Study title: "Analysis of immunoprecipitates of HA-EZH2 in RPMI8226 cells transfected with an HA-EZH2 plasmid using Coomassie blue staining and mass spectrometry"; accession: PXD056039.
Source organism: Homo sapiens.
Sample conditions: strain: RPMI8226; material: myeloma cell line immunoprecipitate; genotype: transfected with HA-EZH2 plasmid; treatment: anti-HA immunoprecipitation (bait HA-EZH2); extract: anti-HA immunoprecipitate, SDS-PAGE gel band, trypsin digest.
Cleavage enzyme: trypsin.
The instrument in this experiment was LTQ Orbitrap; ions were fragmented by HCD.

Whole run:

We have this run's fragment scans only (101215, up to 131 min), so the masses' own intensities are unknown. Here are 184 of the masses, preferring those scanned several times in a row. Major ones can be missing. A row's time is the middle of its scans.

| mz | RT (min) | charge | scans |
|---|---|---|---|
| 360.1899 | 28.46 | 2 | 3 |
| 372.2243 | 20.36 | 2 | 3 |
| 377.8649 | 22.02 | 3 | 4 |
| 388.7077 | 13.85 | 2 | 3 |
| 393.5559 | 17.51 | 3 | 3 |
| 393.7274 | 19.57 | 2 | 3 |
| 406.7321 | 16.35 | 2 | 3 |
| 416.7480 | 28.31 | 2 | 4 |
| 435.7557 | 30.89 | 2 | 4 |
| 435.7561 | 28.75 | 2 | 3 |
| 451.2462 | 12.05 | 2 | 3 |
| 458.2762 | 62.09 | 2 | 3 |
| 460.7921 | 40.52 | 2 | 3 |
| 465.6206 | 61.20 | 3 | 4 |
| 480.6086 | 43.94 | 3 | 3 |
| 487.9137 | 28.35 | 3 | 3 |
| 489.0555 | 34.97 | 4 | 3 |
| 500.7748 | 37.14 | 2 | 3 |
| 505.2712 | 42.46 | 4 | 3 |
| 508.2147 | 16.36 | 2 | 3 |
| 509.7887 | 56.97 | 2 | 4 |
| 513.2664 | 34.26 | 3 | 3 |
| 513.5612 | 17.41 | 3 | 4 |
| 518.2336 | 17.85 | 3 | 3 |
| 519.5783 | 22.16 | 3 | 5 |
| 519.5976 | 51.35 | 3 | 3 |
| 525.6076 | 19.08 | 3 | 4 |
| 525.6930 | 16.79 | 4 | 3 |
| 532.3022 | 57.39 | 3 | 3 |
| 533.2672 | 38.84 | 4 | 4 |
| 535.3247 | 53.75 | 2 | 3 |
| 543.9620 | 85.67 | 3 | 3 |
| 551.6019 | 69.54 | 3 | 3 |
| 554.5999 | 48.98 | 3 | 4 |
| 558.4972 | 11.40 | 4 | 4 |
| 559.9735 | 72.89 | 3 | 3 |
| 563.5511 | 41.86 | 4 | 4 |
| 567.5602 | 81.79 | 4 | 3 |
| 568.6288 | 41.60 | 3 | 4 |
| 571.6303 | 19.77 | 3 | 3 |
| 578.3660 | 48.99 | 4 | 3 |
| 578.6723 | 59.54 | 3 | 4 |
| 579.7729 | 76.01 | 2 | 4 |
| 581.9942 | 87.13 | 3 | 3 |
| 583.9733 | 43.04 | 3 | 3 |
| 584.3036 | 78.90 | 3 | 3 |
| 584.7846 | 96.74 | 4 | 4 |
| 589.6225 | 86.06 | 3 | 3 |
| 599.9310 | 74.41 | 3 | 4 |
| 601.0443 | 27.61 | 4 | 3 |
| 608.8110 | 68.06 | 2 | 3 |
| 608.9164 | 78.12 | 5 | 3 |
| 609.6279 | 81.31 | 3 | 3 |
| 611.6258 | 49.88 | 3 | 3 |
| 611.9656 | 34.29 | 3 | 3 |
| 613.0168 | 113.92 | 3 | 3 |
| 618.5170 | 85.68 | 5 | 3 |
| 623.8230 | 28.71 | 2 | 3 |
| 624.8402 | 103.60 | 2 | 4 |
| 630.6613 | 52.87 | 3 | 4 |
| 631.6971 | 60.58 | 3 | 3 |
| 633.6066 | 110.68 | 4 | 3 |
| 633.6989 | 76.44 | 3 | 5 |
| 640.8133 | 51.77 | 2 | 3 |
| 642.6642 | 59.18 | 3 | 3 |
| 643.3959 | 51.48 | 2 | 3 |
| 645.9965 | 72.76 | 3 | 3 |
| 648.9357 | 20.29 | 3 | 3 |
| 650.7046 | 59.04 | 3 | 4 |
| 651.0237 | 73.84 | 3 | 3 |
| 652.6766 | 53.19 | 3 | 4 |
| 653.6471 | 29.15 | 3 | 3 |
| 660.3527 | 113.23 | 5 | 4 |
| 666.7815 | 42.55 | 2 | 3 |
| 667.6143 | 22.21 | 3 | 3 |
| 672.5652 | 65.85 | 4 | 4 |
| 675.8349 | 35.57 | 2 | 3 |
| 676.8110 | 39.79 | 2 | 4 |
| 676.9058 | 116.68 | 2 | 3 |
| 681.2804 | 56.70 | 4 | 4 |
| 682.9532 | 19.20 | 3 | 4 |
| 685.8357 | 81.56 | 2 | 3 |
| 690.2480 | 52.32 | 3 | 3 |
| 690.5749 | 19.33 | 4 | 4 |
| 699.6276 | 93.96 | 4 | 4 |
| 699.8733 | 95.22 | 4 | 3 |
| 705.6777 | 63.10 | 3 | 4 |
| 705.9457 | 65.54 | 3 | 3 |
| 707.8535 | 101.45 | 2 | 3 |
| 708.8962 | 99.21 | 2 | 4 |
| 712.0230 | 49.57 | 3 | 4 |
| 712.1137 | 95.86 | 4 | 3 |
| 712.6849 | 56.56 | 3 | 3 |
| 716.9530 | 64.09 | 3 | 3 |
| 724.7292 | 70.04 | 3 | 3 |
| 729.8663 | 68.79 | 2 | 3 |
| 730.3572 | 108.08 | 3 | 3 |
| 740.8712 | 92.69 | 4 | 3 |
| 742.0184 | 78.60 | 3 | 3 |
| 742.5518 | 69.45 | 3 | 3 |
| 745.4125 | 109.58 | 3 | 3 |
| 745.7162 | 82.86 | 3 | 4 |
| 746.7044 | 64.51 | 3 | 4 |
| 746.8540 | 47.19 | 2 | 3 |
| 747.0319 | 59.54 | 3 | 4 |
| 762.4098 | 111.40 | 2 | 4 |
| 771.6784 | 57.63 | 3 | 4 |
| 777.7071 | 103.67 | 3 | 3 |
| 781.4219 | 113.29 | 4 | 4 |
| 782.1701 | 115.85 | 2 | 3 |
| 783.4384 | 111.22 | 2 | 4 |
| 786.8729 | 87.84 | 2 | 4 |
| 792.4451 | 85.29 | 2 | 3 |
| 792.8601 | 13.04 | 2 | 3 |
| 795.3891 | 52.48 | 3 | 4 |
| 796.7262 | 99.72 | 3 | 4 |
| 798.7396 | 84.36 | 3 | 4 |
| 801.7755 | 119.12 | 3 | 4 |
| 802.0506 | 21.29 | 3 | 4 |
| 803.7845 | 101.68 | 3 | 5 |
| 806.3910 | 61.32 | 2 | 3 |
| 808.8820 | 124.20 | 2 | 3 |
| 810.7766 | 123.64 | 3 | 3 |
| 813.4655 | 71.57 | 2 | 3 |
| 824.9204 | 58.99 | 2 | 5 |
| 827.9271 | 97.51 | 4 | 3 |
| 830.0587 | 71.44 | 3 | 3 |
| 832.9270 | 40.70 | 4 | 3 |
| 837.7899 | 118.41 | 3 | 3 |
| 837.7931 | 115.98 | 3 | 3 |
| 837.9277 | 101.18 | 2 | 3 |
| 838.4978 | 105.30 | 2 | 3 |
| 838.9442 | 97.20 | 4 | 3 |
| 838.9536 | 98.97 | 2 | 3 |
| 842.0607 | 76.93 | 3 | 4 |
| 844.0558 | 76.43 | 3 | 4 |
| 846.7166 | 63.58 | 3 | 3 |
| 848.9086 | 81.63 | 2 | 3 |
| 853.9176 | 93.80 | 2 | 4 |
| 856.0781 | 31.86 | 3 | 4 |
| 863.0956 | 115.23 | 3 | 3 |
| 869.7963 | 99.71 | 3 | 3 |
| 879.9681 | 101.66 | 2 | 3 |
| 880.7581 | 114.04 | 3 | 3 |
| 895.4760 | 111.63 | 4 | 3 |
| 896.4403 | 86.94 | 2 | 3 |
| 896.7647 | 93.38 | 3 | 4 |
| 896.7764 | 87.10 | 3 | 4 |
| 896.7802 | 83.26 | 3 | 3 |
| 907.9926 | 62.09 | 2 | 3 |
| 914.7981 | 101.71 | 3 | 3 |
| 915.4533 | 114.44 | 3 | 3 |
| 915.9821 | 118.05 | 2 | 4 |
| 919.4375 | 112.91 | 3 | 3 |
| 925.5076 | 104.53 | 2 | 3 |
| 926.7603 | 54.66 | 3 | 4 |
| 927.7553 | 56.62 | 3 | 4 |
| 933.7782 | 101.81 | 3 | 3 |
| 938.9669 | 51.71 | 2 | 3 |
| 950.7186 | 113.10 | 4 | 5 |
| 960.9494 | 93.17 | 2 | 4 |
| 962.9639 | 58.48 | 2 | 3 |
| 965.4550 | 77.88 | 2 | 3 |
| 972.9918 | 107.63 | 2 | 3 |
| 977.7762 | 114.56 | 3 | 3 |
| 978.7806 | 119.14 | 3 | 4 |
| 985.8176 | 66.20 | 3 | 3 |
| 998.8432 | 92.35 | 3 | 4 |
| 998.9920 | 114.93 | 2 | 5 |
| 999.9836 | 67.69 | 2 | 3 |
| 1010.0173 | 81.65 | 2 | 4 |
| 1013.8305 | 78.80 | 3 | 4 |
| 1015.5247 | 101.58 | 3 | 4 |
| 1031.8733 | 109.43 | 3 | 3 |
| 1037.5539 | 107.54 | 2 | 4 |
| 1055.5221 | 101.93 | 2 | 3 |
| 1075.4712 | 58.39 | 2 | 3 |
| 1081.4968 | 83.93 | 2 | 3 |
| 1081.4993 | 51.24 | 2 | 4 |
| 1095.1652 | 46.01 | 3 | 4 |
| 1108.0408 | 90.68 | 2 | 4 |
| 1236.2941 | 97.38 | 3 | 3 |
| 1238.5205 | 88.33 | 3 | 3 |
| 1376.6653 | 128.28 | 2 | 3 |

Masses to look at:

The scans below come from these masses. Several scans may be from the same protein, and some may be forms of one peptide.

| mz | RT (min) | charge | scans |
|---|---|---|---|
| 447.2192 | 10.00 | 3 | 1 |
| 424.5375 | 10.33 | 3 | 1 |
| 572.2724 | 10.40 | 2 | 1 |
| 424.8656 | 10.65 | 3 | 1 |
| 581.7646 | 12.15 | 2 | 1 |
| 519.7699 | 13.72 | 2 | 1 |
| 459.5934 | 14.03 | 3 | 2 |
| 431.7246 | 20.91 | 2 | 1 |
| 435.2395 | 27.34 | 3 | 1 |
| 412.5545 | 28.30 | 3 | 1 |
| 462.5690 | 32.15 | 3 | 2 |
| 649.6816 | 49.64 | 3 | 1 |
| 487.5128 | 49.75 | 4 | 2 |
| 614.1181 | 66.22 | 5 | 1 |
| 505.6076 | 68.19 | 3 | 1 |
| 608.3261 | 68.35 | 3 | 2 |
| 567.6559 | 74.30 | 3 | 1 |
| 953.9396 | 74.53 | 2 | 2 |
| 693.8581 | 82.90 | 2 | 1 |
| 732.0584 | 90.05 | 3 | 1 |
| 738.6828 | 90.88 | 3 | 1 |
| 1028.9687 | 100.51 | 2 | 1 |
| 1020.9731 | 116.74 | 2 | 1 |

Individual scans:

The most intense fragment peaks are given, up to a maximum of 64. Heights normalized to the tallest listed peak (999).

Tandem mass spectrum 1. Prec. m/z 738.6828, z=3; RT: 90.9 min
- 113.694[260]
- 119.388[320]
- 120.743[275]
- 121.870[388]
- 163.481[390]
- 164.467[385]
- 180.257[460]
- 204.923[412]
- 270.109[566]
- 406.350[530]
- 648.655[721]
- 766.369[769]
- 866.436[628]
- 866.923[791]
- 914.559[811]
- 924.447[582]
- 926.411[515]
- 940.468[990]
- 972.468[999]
Peak identities: 270.109 [b_3]; 766.369 [y_12++]; 866.436 [y_14++]; 940.468 [y_16-CH4SO++]; 972.468 [y_16++]
Possible identities:
#1 GPDPDSLSSQFM(+15.99)AYIEQRR at M+1 (0.60)
#2 none of these (0.40)
From: DISP complex protein LRCH3 (LRCH3, Q96II8), if the peptide is right

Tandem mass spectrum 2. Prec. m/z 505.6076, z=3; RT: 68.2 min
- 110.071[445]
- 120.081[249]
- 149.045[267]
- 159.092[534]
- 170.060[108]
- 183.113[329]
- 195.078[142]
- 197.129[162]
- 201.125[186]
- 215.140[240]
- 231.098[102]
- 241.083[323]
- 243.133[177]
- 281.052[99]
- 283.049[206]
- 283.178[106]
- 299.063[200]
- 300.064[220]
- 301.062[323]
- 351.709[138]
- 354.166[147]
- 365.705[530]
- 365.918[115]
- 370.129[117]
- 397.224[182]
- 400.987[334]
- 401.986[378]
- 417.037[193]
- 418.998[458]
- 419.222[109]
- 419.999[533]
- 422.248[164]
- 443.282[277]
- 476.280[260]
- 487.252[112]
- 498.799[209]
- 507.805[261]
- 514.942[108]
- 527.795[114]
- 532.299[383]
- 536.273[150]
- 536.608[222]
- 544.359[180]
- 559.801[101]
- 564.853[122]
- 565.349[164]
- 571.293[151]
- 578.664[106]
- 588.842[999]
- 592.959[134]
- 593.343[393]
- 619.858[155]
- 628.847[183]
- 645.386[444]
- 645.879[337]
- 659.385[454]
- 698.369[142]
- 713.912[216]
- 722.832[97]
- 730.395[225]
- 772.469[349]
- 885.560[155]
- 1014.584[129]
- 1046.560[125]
Peak identities: 231.098 [a_2]; 241.083 [b_2-H2O]; 370.129 [b_3-H2O]; 443.282 [y_7++]; 498.799 [y_8-H2O++]; 507.805 [y_8++]; 544.359 [y_4]; 619.858 [y_10-H2O++]; 659.385 [y_5]; 772.469 [y_6]; 885.560 [y_7]; 1014.584 [y_8]
Possible identities:
#1 EEELELIDQLRK (0.90)
From: DISP complex protein LRCH3 (LRCH3, Q96II8)

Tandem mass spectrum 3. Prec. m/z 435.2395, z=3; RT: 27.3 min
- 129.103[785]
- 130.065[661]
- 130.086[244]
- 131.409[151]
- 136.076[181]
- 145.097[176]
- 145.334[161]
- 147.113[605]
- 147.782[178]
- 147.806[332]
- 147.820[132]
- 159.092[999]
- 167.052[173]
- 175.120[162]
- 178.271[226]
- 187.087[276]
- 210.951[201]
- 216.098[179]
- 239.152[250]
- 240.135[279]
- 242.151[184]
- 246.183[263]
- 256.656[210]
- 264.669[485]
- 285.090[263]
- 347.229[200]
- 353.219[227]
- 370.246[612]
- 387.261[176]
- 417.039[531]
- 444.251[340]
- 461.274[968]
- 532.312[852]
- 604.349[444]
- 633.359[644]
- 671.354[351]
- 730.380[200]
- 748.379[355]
Peak identities: 129.103 [y_1-H2O]; 130.086 [y_1-NH3]; 147.113 [y_1]; 159.092 [immonium W]; 216.098 [internal-NT]; 239.152 [b_2-H2O]; 240.135 [b_2-NH3]; 242.151 [internal-QL]; 246.183 [y_2]; 347.229 [y_3]; 353.219 [b_3-NH3]; 370.246 [b_3]; 444.251 [y_4-NH3]; 461.274 [y_4]; 532.312 [y_5]; 633.359 [y_6]; 671.354 [b_5]; 730.380 [y_7-H2O]; 748.379 [y_7]
Possible identities:
#1 KQLWDTANTVK (0.99)
From: Glycogen [starch] synthase, muscle (GYS1, P13807)

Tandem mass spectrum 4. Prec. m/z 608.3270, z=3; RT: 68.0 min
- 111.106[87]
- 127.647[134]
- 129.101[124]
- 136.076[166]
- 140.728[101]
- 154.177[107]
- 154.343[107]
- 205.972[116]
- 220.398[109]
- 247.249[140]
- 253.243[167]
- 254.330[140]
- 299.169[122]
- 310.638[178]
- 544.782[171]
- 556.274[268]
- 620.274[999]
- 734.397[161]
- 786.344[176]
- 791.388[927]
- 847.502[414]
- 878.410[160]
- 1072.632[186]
Peak identities: 129.101 [y_1-H2O]; 136.076 [immonium Y]; 310.638 [y_5++]; 556.274 [y_5-CH4SO]; 620.274 [y_5]; 734.397 [b_6]; 791.388 [y_14++]; 847.502 [b_7]
Possible identities:
#1 KLYESLLVGSLPDM(+15.99)NK (0.90)
From: Glycogen [starch] synthase, muscle (GYS1, P13807)

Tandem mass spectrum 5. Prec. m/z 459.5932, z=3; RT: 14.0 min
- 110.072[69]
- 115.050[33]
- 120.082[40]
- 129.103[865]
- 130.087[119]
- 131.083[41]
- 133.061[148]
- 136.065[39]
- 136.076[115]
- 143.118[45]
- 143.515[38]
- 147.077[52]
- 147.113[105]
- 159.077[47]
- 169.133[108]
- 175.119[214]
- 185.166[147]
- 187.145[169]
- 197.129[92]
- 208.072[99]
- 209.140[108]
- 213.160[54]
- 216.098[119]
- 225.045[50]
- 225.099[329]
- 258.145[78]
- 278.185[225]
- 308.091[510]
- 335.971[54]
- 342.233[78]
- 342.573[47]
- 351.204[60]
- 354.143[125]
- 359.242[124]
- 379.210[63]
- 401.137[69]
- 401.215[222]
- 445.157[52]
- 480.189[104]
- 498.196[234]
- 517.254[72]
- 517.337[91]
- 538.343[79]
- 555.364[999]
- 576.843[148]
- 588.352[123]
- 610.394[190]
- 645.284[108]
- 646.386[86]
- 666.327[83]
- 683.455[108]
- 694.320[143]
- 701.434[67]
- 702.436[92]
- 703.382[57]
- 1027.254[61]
Peak identities: 110.072 [immonium H]; 175.119 [y_1]; 225.099 [b_2]; 278.185 [y_5++]; 342.233 [y_6++]; 354.143 [b_3]; 359.242 [y_3]; 480.189 [b_5-H2O]; 498.196 [b_5]; 555.364 [y_5]; 576.843 [y_11++]; 666.327 [a_7]; 683.455 [y_6]; 694.320 [b_7]
Possible identities:
#1 SHEGSPVKPVAIR (0.99)
From: DISP complex protein LRCH3 (LRCH3, Q96II8)

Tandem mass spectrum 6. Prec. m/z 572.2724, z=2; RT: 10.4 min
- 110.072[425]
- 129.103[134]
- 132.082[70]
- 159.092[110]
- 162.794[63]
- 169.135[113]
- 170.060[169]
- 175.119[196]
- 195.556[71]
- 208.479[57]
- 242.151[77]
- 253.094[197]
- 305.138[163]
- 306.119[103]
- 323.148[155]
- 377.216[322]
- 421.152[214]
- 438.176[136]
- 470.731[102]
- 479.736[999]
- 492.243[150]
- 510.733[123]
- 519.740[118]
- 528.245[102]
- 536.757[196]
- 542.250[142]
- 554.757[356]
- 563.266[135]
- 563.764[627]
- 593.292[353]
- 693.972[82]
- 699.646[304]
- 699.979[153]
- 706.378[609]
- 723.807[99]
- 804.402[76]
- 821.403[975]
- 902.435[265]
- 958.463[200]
Peak identities: 110.072 [immonium H]; 175.119 [y_1]; 253.094 [internal-HD]; 305.138 [b_3-H2O]; 306.119 [b_3-NH3]; 323.148 [b_3]; 377.216 [y_3]; 421.152 [b_4-NH3]; 438.176 [b_4]; 470.731 [y_8-H2O++]; 479.736 [y_8++]; 492.243 [y_4]; 528.245 [y_9-NH3++]; 536.757 [y_9++]; 563.266 [precursor-H2O++]; 563.764 [precursor-NH3++]; 593.292 [y_5]; 706.378 [y_6]; 821.403 [y_7]; 958.463 [y_8]
Possible identities:
#1 ANHDLTDTTR (0.99)
From: DISP complex protein LRCH3 (LRCH3, Q96II8)

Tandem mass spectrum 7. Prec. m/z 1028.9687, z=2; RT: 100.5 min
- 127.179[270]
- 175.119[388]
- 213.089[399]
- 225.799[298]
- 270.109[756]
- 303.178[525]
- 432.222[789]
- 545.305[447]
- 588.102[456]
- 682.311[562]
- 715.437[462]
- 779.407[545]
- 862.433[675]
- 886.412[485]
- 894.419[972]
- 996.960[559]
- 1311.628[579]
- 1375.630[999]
Peak identities: 175.119 [y_1]; 213.089 [internal-PD]; 270.109 [b_3]; 303.178 [y_2]; 432.222 [y_3]; 545.305 [y_4]; 682.311 [b_7]; 779.407 [y_6]; 894.419 [y_15++]; 1311.628 [y_11-CH4SO]; 1375.630 [y_11]
Possible identities:
#1 GPDPDSLSSQFM(+15.99)AYIEQR (0.90)
From: DISP complex protein LRCH3 (LRCH3, Q96II8)

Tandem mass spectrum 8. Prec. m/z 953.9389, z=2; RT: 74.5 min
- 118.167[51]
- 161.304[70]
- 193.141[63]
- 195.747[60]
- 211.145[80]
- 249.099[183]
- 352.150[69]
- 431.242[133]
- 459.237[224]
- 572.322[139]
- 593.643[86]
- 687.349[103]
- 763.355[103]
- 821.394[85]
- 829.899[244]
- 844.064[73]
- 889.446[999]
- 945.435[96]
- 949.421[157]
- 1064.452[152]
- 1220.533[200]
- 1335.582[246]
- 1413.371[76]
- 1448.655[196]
Peak identities: 211.145 [internal-PL]; 249.099 [b_2]; 431.242 [a_4]; 459.237 [b_4]; 572.322 [b_5]; 687.349 [b_6]; 763.355 [y_6]; 821.394 [y_15-NH3++]; 829.899 [y_15++]; 945.435 [precursor-NH3++]; 949.421 [y_8]; 1064.452 [y_9]; 1220.533 [y_11]; 1448.655 [y_13]
Possible identities:
#1 (-17.03)-QHPLLDGVDGEC(+57.02)PFPSR (0.90)
From: DISP complex protein LRCH3 (LRCH3, Q96II8)

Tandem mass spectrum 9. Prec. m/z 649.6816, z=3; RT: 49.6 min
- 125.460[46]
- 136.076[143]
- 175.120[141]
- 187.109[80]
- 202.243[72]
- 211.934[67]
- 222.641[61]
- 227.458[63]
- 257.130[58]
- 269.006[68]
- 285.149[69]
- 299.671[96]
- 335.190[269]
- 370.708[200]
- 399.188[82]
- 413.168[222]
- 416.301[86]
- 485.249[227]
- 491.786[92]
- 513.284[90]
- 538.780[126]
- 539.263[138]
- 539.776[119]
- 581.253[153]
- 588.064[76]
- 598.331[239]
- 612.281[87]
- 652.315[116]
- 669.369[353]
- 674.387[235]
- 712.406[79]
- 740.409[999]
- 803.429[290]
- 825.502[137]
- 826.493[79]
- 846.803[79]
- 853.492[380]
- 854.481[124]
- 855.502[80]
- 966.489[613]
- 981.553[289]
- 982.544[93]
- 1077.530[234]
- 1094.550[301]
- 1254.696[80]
Peak identities: 136.076 [immonium Y]; 175.120 [y_1]; 299.671 [b_5++]; 335.190 [b_6++]; 370.708 [b_7++]; 416.301 [y_3]; 485.249 [b_4]; 538.780 [y_8-H2O++]; 539.263 [y_8-NH3++]; 598.331 [b_5]; 669.369 [b_6]; 674.387 [y_5]; 740.409 [b_7]; 803.429 [y_6]; 825.502 [a_8]; 853.492 [b_8]; 966.489 [y_7]; 981.553 [b_9]; 1077.530 [y_8-NH3]; 1094.550 [y_8]
Possible identities:
#1 REAQLAALQYEEEKIR (0.99)
From: DISP complex protein LRCH3 (LRCH3, Q96II8)

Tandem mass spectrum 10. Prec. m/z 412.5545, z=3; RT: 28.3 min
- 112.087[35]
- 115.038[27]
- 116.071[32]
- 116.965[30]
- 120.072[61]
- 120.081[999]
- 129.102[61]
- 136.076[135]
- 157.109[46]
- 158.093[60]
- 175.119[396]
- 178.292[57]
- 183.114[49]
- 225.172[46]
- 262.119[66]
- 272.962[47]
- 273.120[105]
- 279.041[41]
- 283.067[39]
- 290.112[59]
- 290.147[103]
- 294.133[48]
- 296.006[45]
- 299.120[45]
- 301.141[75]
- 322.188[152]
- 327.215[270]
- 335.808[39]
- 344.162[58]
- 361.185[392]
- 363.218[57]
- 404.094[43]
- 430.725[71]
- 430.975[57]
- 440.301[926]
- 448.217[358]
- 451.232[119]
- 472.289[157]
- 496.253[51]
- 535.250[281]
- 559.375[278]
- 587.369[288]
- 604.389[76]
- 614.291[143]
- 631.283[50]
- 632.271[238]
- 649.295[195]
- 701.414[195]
Peak identities: 112.087 [immonium R-NH3]; 120.081 [immonium F]; 157.109 [y_1-H2O]; 158.093 [y_1-NH3]; 175.119 [y_1]; 262.119 [internal-FN]; 273.120 [y_2-NH3]; 290.147 [y_2]; 327.215 [b_3]; 344.162 [y_3-NH3]; 361.185 [y_3]; 440.301 [b_4]; 448.217 [y_4]; 535.250 [y_5]; 559.375 [a_5]; 587.369 [b_5]; 631.283 [y_6-H2O]; 632.271 [y_6-NH3]; 649.295 [y_6]; 701.414 [b_6]
Possible identities:
#1 RIGLFNSSADR (0.99)
From: Glycogen [starch] synthase, muscle (GYS1, P13807)

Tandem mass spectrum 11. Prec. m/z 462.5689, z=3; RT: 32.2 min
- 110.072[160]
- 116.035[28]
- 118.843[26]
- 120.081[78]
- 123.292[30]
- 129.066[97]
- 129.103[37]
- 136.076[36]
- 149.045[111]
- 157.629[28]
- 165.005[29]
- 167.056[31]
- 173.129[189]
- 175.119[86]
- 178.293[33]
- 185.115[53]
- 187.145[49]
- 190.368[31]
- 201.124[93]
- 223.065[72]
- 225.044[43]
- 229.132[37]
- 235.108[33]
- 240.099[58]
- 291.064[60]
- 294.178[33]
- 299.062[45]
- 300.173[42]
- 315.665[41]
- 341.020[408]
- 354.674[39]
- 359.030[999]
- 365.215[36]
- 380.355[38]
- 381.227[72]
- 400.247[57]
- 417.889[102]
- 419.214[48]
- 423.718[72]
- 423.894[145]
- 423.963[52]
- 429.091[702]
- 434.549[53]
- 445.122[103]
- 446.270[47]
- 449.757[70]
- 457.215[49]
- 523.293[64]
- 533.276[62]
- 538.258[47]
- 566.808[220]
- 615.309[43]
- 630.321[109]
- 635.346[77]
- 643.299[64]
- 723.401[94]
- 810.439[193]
Peak identities: 175.119 [y_1]; 315.665 [y_6++]; 457.215 [b_4]; 533.276 [y_5]; 615.309 [y_11++]; 630.321 [y_6]; 643.299 [b_5]
Possible identities:
#1 RNDAWLPGEATR (0.90)
From: Trafficking protein particle complex subunit 12 (TRAPPC12, Q8WVT3)

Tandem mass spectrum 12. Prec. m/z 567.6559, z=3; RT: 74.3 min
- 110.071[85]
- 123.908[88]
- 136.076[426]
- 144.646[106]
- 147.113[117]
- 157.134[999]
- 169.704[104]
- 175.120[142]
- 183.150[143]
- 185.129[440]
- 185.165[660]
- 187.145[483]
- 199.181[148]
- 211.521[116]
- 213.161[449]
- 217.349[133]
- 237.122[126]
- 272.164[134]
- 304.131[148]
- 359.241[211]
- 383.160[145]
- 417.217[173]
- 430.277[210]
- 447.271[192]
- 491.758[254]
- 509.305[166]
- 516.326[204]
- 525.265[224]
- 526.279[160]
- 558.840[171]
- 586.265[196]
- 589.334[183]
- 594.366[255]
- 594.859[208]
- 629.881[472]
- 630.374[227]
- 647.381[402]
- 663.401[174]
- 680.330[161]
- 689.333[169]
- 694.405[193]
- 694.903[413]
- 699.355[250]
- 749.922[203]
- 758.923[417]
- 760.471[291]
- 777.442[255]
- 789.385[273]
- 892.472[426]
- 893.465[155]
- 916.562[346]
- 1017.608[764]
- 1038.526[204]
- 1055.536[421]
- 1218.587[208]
Peak identities: 147.113 [y_1]; 157.134 [a_2]; 185.129 [b_2]; 185.165 [internal-VL-CO]; 213.161 [internal-VL]; 272.164 [y_5-NH3++]; 430.277 [y_8++]; 447.271 [y_4]; 509.305 [y_10++]; 558.840 [y_11++]; 594.366 [y_12++]; 629.881 [y_13++]; 647.381 [y_6]; 694.405 [y_14++]; 749.922 [y_15-H2O++]; 758.923 [y_15++]; 760.471 [y_7]; 916.562 [y_9]; 1017.608 [y_10]
Possible identities:
#1 ALEEAAVTGVLSLSGRK (0.99)
From: DISP complex protein LRCH3 (LRCH3, Q96II8)

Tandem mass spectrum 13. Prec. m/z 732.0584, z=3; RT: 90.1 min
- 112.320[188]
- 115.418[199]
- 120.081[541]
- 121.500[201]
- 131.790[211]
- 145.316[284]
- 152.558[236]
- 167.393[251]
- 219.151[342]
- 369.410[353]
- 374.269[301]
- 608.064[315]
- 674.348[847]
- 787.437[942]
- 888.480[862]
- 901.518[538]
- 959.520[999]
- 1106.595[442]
Peak identities: 120.081 [immonium F]; 219.151 [a_2]; 674.348 [y_6]; 787.437 [y_7]; 888.480 [y_8]; 959.520 [y_9]; 1106.595 [y_10]
Possible identities:
#1 VFM(+15.99)KPGLPTTFATLDIDGVR (0.90)
From: Gephyrin (GPHN, Q9NQX3)

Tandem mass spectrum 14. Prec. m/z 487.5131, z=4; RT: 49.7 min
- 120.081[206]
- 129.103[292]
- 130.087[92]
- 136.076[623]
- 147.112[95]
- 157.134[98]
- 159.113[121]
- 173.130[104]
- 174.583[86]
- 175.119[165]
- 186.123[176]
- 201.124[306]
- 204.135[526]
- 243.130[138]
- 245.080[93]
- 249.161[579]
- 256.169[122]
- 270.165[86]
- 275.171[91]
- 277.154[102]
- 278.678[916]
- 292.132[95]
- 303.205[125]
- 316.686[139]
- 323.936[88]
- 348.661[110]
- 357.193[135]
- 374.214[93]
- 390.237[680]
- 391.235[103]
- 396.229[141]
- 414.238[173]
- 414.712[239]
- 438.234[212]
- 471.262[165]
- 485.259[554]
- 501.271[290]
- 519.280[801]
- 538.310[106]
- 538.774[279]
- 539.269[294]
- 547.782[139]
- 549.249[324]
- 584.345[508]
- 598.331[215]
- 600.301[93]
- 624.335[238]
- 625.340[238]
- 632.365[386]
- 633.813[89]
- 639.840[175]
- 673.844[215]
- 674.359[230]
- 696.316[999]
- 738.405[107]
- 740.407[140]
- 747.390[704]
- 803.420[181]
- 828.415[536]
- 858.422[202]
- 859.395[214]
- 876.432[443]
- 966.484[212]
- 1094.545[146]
Same neutral mass as scan 9, at another charge and at about the same time. The peaks in common include scan 9's b_5, b_7, y_1, y_6, y_7 and y_8.
Peak identities: 136.076 [immonium Y]; 175.119 [y_1]; 243.130 [b_4++]; 357.193 [b_3]; 538.774 [y_8-H2O++]; 539.269 [y_8-NH3++]; 547.782 [y_8++]; 598.331 [b_5]; 639.840 [y_10++]; 740.407 [b_7]; 803.420 [y_6]; 966.484 [y_7]; 1094.545 [y_8]
Possible identities:
#1 REAQLAALQYEEEKIR (0.99)
From: DISP complex protein LRCH3 (LRCH3, Q96II8)

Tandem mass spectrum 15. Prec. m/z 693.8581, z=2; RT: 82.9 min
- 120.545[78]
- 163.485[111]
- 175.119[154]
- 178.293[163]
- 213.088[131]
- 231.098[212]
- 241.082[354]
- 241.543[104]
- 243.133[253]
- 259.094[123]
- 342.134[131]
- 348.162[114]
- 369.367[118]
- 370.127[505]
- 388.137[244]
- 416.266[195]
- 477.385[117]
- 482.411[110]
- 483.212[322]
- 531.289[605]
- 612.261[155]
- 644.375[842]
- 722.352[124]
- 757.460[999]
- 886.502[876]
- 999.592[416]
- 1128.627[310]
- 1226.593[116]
Compared with scan 2, the neutral mass is about 128.10 Da lighter. Shifted by that mass: that scan's y_4 to 416.266 (y_3 here), y_5 to 531.289 (y_4 here), y_6 to 644.375 (y_5 here), y_7 to 757.460 (y_6 here), y_8 to 886.502 (y_7 here).
Peak identities: 175.119 [y_1]; 231.098 [a_2]; 241.082 [b_2-H2O]; 243.133 [internal-EL]; 259.094 [b_2]; 370.127 [b_3-H2O]; 388.137 [b_3]; 416.266 [y_3]; 483.212 [b_4-H2O]; 531.289 [y_4]; 612.261 [b_5-H2O]; 644.375 [y_5]; 757.460 [y_6]; 886.502 [y_7]; 999.592 [y_8]; 1128.627 [y_9]
Possible identities:
#1 EEELELIDQLR (0.99)
From: DISP complex protein LRCH3 (LRCH3, Q96II8)

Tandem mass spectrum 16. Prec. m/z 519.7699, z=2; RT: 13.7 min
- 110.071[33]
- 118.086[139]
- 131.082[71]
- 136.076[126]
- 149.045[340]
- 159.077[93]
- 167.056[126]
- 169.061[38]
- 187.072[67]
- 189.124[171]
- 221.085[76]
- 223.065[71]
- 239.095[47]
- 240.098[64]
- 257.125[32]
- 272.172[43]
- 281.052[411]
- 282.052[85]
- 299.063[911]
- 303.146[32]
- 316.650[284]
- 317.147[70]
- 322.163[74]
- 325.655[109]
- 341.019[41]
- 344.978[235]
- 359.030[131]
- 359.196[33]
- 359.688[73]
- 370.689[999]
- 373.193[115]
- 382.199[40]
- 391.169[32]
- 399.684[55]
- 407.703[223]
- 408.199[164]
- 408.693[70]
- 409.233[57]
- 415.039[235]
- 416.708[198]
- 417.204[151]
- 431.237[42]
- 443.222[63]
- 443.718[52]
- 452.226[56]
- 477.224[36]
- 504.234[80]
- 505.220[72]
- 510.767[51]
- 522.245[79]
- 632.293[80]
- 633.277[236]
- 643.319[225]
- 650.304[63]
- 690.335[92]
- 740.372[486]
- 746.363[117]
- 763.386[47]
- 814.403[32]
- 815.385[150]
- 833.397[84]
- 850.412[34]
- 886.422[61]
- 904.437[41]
Peak identities: 110.071 [immonium H]; 118.086 [y_1]; 189.124 [y_2]; 240.098 [b_2-NH3]; 257.125 [b_2]; 316.650 [b_5-H2O++]; 325.655 [b_5++]; 373.193 [b_6-H2O++]; 382.199 [b_6++]; 416.708 [b_7-H2O++]; 417.204 [b_7-NH3++]; 452.226 [b_8-H2O++]; 504.234 [b_4-H2O]; 505.220 [b_4-NH3]; 510.767 [precursor-H2O++]; 522.245 [b_4]; 632.293 [b_5-H2O]; 633.277 [b_5-NH3]; 650.304 [b_5]; 746.363 [b_6-NH3]; 763.386 [b_6]; 833.397 [b_7-NH3]; 850.412 [b_7]; 904.437 [b_8-NH3]
Possible identities:
#1 QQQHQLSAV (0.99)
From: DISP complex protein LRCH3 (LRCH3, Q96II8)

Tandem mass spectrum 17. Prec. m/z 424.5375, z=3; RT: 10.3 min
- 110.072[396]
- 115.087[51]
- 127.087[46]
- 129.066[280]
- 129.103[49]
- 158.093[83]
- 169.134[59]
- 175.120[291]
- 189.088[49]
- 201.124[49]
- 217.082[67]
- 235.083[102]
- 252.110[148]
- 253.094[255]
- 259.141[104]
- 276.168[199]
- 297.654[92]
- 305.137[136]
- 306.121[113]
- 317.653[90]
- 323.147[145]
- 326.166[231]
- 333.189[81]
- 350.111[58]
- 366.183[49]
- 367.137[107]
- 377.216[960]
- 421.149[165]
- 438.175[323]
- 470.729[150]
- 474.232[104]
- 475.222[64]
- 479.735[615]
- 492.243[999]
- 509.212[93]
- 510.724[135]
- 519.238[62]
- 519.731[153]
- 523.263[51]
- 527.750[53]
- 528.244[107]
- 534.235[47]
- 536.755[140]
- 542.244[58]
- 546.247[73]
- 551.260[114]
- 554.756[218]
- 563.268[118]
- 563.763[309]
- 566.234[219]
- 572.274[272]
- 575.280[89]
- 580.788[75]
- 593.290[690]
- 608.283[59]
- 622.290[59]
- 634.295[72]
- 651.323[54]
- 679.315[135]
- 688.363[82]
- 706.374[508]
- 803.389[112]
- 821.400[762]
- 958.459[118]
Against scan 6, this peptide measures about 128.06 Da heavier. Recurring here: that scan's y_3, y_4, y_5, y_6, y_7, y_8, y_8++ and y_9++. Shifted by that mass: that scan's b_4 to 566.234 (b_6 here).
Peak identities: 110.072 [immonium H]; 129.066 [b_2]; 158.093 [y_1-NH3]; 175.120 [y_1]; 189.088 [internal-TD-CO]; 217.082 [internal-TD]; 252.110 [internal-NH]; 253.094 [internal-HD]; 259.141 [y_2-NH3]; 276.168 [y_2]; 323.147 [internal-ANH]; 367.137 [internal-NHD]; 377.216 [y_3]; 438.175 [internal-ANHD]; 470.729 [y_8-H2O++]; 474.232 [y_4-H2O]; 479.735 [y_8++]; 492.243 [y_4]; 527.750 [y_9-H2O++]; 528.244 [y_9-NH3++]; 536.755 [y_9++]; 563.268 [y_10-H2O++]; 563.763 [y_10-NH3++]; 566.234 [b_6]; 572.274 [y_10++]; 575.280 [y_5-H2O]; 593.290 [y_5]; 651.323 [a_7]; 679.315 [b_7]; 688.363 [y_6-H2O]; 706.374 [y_6]; 803.389 [y_7-H2O]; 821.400 [y_7]; 958.459 [y_8]
Possible identities:
#1 GAANHDLTDTTR (0.99)
From: DISP complex protein LRCH3 (LRCH3, Q96II8)

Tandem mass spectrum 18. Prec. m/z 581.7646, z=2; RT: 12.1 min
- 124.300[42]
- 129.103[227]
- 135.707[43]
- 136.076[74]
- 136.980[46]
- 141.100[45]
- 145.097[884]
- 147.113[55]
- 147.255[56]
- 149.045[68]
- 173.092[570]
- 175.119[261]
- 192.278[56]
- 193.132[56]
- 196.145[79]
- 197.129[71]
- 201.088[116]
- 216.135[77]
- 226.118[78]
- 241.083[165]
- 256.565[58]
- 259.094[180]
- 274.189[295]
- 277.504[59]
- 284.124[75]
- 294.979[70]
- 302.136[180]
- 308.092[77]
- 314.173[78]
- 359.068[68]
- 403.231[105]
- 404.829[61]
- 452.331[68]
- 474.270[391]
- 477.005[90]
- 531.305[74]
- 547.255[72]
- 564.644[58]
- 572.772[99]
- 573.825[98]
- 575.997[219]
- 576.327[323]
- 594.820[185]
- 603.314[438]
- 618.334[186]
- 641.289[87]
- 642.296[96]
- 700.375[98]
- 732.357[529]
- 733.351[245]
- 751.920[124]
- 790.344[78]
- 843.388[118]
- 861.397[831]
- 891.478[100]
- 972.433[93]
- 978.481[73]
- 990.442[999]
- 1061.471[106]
Peak identities: 145.097 [a_2]; 173.092 [b_2]; 175.119 [y_1]; 201.088 [internal-AE]; 241.083 [internal-EE-H2O]; 259.094 [internal-EE]; 274.189 [y_2]; 284.124 [b_3-H2O]; 302.136 [b_3]; 403.231 [y_3]; 474.270 [y_4]; 603.314 [y_5]; 732.357 [y_6]; 843.388 [y_7-H2O]; 861.397 [y_7]; 972.433 [y_8-H2O]; 990.442 [y_8]; 1061.471 [y_9]
Possible identities:
#1 TAEEEEAEVR (0.99)
From: DISP complex protein LRCH3 (LRCH3, Q96II8)

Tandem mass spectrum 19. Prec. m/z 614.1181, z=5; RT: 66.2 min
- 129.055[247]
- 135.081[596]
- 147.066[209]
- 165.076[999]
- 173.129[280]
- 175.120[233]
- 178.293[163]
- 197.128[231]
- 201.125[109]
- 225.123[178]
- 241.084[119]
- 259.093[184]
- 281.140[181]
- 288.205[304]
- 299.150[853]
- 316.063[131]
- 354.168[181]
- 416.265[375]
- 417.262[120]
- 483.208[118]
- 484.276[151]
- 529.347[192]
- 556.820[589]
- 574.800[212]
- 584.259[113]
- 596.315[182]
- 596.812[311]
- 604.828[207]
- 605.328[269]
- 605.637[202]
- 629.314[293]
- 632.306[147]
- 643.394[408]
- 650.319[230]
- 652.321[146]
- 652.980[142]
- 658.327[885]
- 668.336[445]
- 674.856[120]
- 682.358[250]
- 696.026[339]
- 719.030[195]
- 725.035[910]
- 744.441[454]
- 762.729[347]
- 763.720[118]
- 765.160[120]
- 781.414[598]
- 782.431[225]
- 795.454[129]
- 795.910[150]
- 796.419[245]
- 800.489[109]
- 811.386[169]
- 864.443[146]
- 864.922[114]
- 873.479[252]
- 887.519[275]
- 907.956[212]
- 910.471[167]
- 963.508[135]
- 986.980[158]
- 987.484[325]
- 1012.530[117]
Peak identities: 175.120 [y_1]; 197.128 [b_2]; 574.800 [y_9++]; 605.637 [y_15+++]; 629.314 [y_16+++]; 650.319 [b_7-H2O]; 658.327 [y_17+++]; 668.336 [b_7]; 674.856 [y_11++]; 682.358 [y_5]; 696.026 [y_18+++]; 725.035 [y_19+++]; 762.729 [y_20+++]; 781.414 [b_8]; 795.454 [y_6]; 795.910 [b_16++]; 864.443 [y_14++]; 907.956 [y_15++]; 910.471 [y_7]; 963.508 [b_10-H2O]; 986.980 [y_17++]; 987.484 [y_17++ iso1]
Possible identities:
#1 VPAEPSSLLSLSASHNQLSHTDLELHQR (0.99)
From: DISP complex protein LRCH3 (LRCH3, Q96II8)

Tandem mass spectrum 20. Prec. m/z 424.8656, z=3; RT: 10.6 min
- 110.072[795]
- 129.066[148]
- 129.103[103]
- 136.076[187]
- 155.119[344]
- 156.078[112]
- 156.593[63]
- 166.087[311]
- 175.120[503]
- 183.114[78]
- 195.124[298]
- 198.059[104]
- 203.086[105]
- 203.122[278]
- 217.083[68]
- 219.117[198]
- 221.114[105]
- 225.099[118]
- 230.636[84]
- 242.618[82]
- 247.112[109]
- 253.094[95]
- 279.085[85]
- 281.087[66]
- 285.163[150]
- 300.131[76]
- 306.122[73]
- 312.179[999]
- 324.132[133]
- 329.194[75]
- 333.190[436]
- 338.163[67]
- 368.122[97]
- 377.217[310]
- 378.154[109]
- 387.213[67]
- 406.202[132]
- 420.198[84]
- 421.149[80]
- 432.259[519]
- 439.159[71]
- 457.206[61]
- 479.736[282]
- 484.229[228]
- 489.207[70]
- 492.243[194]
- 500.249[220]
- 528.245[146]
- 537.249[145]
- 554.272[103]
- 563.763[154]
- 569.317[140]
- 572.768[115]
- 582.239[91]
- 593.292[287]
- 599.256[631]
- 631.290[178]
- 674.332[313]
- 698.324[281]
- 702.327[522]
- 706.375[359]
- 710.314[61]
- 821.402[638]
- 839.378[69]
Against scan 17, this peptide measures about 0.98 Da heavier. The peaks in common include that scan's b_2, y_1, y_3, y_4, y_5, y_6, y_7 and y_8++. Moved by the same mass, divided by the ion's charge: scan 17's y_9++ to 537.249, y_10++ to 572.768.
Peak identities: 110.072 [immonium H]; 129.066 [b_2]; 175.120 [y_1]; 324.132 [internal-AN(+0.98)H]; 368.122 [internal-N(+0.98)HD]; 377.217 [y_3]; 439.159 [internal-AN(+0.98)HD]; 479.736 [y_8++]; 492.243 [y_4]; 528.245 [y_9-H2O++]; 537.249 [y_9++]; 563.763 [y_10-H2O++]; 572.768 [y_10++]; 593.292 [y_5]; 706.375 [y_6]; 821.402 [y_7]
Possible identities:
#1 GAAN(+0.98)HDLTDTTR (0.99)
From: DISP complex protein LRCH3 (LRCH3, Q96II8)

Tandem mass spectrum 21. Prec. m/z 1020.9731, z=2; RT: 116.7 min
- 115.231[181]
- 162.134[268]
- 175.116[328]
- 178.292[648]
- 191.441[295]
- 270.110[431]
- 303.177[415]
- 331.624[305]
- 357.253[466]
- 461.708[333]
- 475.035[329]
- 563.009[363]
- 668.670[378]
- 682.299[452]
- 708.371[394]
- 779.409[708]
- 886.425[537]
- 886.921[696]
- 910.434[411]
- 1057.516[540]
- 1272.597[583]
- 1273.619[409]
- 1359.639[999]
Compared with scan 7, the neutral mass is about 15.99 Da lighter. Shared peaks include scan 7's b_3, b_7, y_1, y_2 and y_6. Moved by the same mass, divided by the ion's charge: scan 7's y_11 to 1359.639, y_15++ to 886.425.
Peak identities: 175.116 [y_1]; 270.110 [b_3]; 303.177 [y_2]; 682.299 [b_7]; 708.371 [y_5]; 779.409 [y_6]; 886.425 [y_15++]; 886.921 [y_15++ iso1]; 910.434 [y_7]; 1057.516 [y_8]; 1272.597 [y_10]; 1359.639 [y_11]
Possible identities:
#1 GPDPDSLSSQFMAYIEQR (0.99)
From: DISP complex protein LRCH3 (LRCH3, Q96II8)

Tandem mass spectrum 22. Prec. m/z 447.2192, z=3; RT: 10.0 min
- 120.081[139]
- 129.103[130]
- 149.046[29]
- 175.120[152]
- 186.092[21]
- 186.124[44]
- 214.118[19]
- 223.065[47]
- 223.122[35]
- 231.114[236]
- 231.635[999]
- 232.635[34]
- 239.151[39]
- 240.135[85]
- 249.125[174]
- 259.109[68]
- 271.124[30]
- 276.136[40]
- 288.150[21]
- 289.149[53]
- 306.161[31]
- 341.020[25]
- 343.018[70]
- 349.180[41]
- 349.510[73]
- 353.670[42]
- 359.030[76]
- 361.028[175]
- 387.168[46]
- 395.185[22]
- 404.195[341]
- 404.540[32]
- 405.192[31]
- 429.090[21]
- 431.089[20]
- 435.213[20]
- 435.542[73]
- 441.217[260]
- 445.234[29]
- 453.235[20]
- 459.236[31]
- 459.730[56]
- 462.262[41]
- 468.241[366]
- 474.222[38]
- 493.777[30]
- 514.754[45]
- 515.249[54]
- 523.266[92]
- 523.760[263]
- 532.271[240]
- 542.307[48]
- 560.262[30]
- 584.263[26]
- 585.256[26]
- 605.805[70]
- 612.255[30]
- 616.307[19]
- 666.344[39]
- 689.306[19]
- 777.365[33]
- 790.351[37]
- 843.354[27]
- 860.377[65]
Peak identities: 120.081 [immonium F]; 175.120 [y_1]; 223.122 [y_3-NH3++]; 231.635 [y_3++]; 249.125 [a_2]; 259.109 [b_2-H2O]; 276.136 [internal-FQ]; 288.150 [internal-MR]; 289.149 [y_4++]; 353.670 [y_5++]; 387.168 [b_3-H2O]; 395.185 [y_6-H2O++]; 404.195 [y_6++]; 441.217 [precursor-H2O+++]; 445.234 [y_3-NH3]; 459.236 [y_7-H2O++]; 459.730 [y_7-NH3++]; 462.262 [y_3]; 468.241 [y_7++]; 474.222 [internal-KTED]; 523.266 [y_8-H2O++]; 523.760 [y_8-NH3++]; 532.271 [y_8++]; 560.262 [y_4-NH3]; 605.805 [y_9++]; 616.307 [b_5-H2O]; 689.306 [y_5-NH3]; 790.351 [y_6-NH3]; 860.377 [b_7-H2O]
Possible identities:
#1 EFQKTEDMRR (0.99)
From: DISP complex protein LRCH3 (LRCH3, Q96II8)

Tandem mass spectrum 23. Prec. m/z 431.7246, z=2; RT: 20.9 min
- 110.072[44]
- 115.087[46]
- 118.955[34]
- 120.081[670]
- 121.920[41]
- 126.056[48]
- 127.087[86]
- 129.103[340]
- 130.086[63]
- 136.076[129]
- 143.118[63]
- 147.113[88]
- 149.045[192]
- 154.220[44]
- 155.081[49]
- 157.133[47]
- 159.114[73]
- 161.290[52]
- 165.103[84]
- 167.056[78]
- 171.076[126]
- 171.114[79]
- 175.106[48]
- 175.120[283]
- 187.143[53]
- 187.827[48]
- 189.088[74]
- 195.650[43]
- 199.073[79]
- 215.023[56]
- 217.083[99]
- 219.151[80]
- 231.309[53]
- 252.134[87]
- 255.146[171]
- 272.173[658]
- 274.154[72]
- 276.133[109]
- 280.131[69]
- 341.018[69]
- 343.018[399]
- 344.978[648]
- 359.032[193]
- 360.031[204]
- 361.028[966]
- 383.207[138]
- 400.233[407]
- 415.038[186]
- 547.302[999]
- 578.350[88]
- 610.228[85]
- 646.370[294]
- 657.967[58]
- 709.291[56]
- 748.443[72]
Peak identities: 120.081 [immonium F]; 175.120 [y_1]; 189.088 [a_2]; 199.073 [b_2-H2O]; 217.083 [b_2]; 255.146 [y_2-NH3]; 272.173 [y_2]; 274.154 [y_4++]; 276.133 [internal-FQ]; 383.207 [y_3-NH3]; 400.233 [y_3]; 547.302 [y_4]; 646.370 [y_5]
Possible identities:
#1 ESVFQPR (0.98)
From: E3 ubiquitin-protein ligase RNF10 (RNF10, Q8N5U6)

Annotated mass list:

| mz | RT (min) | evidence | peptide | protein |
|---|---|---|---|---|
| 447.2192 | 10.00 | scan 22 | EFQKTEDMRR | LRCH3 |
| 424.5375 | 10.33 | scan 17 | GAANHDLTDTTR | LRCH3 |
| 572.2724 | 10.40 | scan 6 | ANHDLTDTTR | LRCH3 |
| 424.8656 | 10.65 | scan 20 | GAAN(+0.98)HDLTDTTR | LRCH3 |
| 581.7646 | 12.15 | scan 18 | TAEEEEAEVR | LRCH3 |
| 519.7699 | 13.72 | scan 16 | QQQHQLSAV | LRCH3 |
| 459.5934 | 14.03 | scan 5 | SHEGSPVKPVAIR | LRCH3 |
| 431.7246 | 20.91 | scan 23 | ESVFQPR | RNF10 |
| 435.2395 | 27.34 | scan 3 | KQLWDTANTVK | GYS1 |
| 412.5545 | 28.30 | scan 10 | RIGLFNSSADR | GYS1 |
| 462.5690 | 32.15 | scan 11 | RNDAWLPGEATR | TRAPPC12 |
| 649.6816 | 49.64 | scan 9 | REAQLAALQYEEEKIR | LRCH3 |
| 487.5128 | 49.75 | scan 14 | REAQLAALQYEEEKIR | LRCH3 |
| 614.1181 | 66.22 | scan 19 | VPAEPSSLLSLSASHNQLSHTDLELHQR | LRCH3 |
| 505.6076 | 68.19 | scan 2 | EEELELIDQLRK | LRCH3 |
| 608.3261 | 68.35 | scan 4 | KLYESLLVGSLPDM(+15.99)NK | GYS1 |
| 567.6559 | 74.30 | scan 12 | ALEEAAVTGVLSLSGRK | LRCH3 |
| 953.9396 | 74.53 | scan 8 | (-17.03)-QHPLLDGVDGEC(+57.02)PFPSR | LRCH3 |
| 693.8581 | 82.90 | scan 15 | EEELELIDQLR | LRCH3 |
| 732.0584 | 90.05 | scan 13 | VFM(+15.99)KPGLPTTFATLDIDGVR | GPHN |
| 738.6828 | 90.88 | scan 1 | GPDPDSLSSQFM(+15.99)AYIEQRR at M+1 (uncertain) | LRCH3, if the peptide is right |
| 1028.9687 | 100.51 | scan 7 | GPDPDSLSSQFM(+15.99)AYIEQR | LRCH3 |
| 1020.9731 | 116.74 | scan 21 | GPDPDSLSSQFMAYIEQR | LRCH3 |

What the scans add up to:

- Scans 2, 5, 6, 7, 8, 9, 12, 14, 15, 16, 17, 18, 19, 20, 21 and 22: 13 peptides of DISP complex protein LRCH3 (LRCH3, Q96II8). These scans cover residues 52-68, 75-86, 382-391, 395-412, 415-437, 444-471, 481-496, 520-536, 653-664 and 769-777 of its 777 residues. Scan 1 may belong here too.
- Scans 3, 4 and 10: 3 peptides of Glycogen [starch] synthase, muscle (GYS1, P13807). These scans cover residues 387-397, 403-418 and 462-472 of its 737 residues.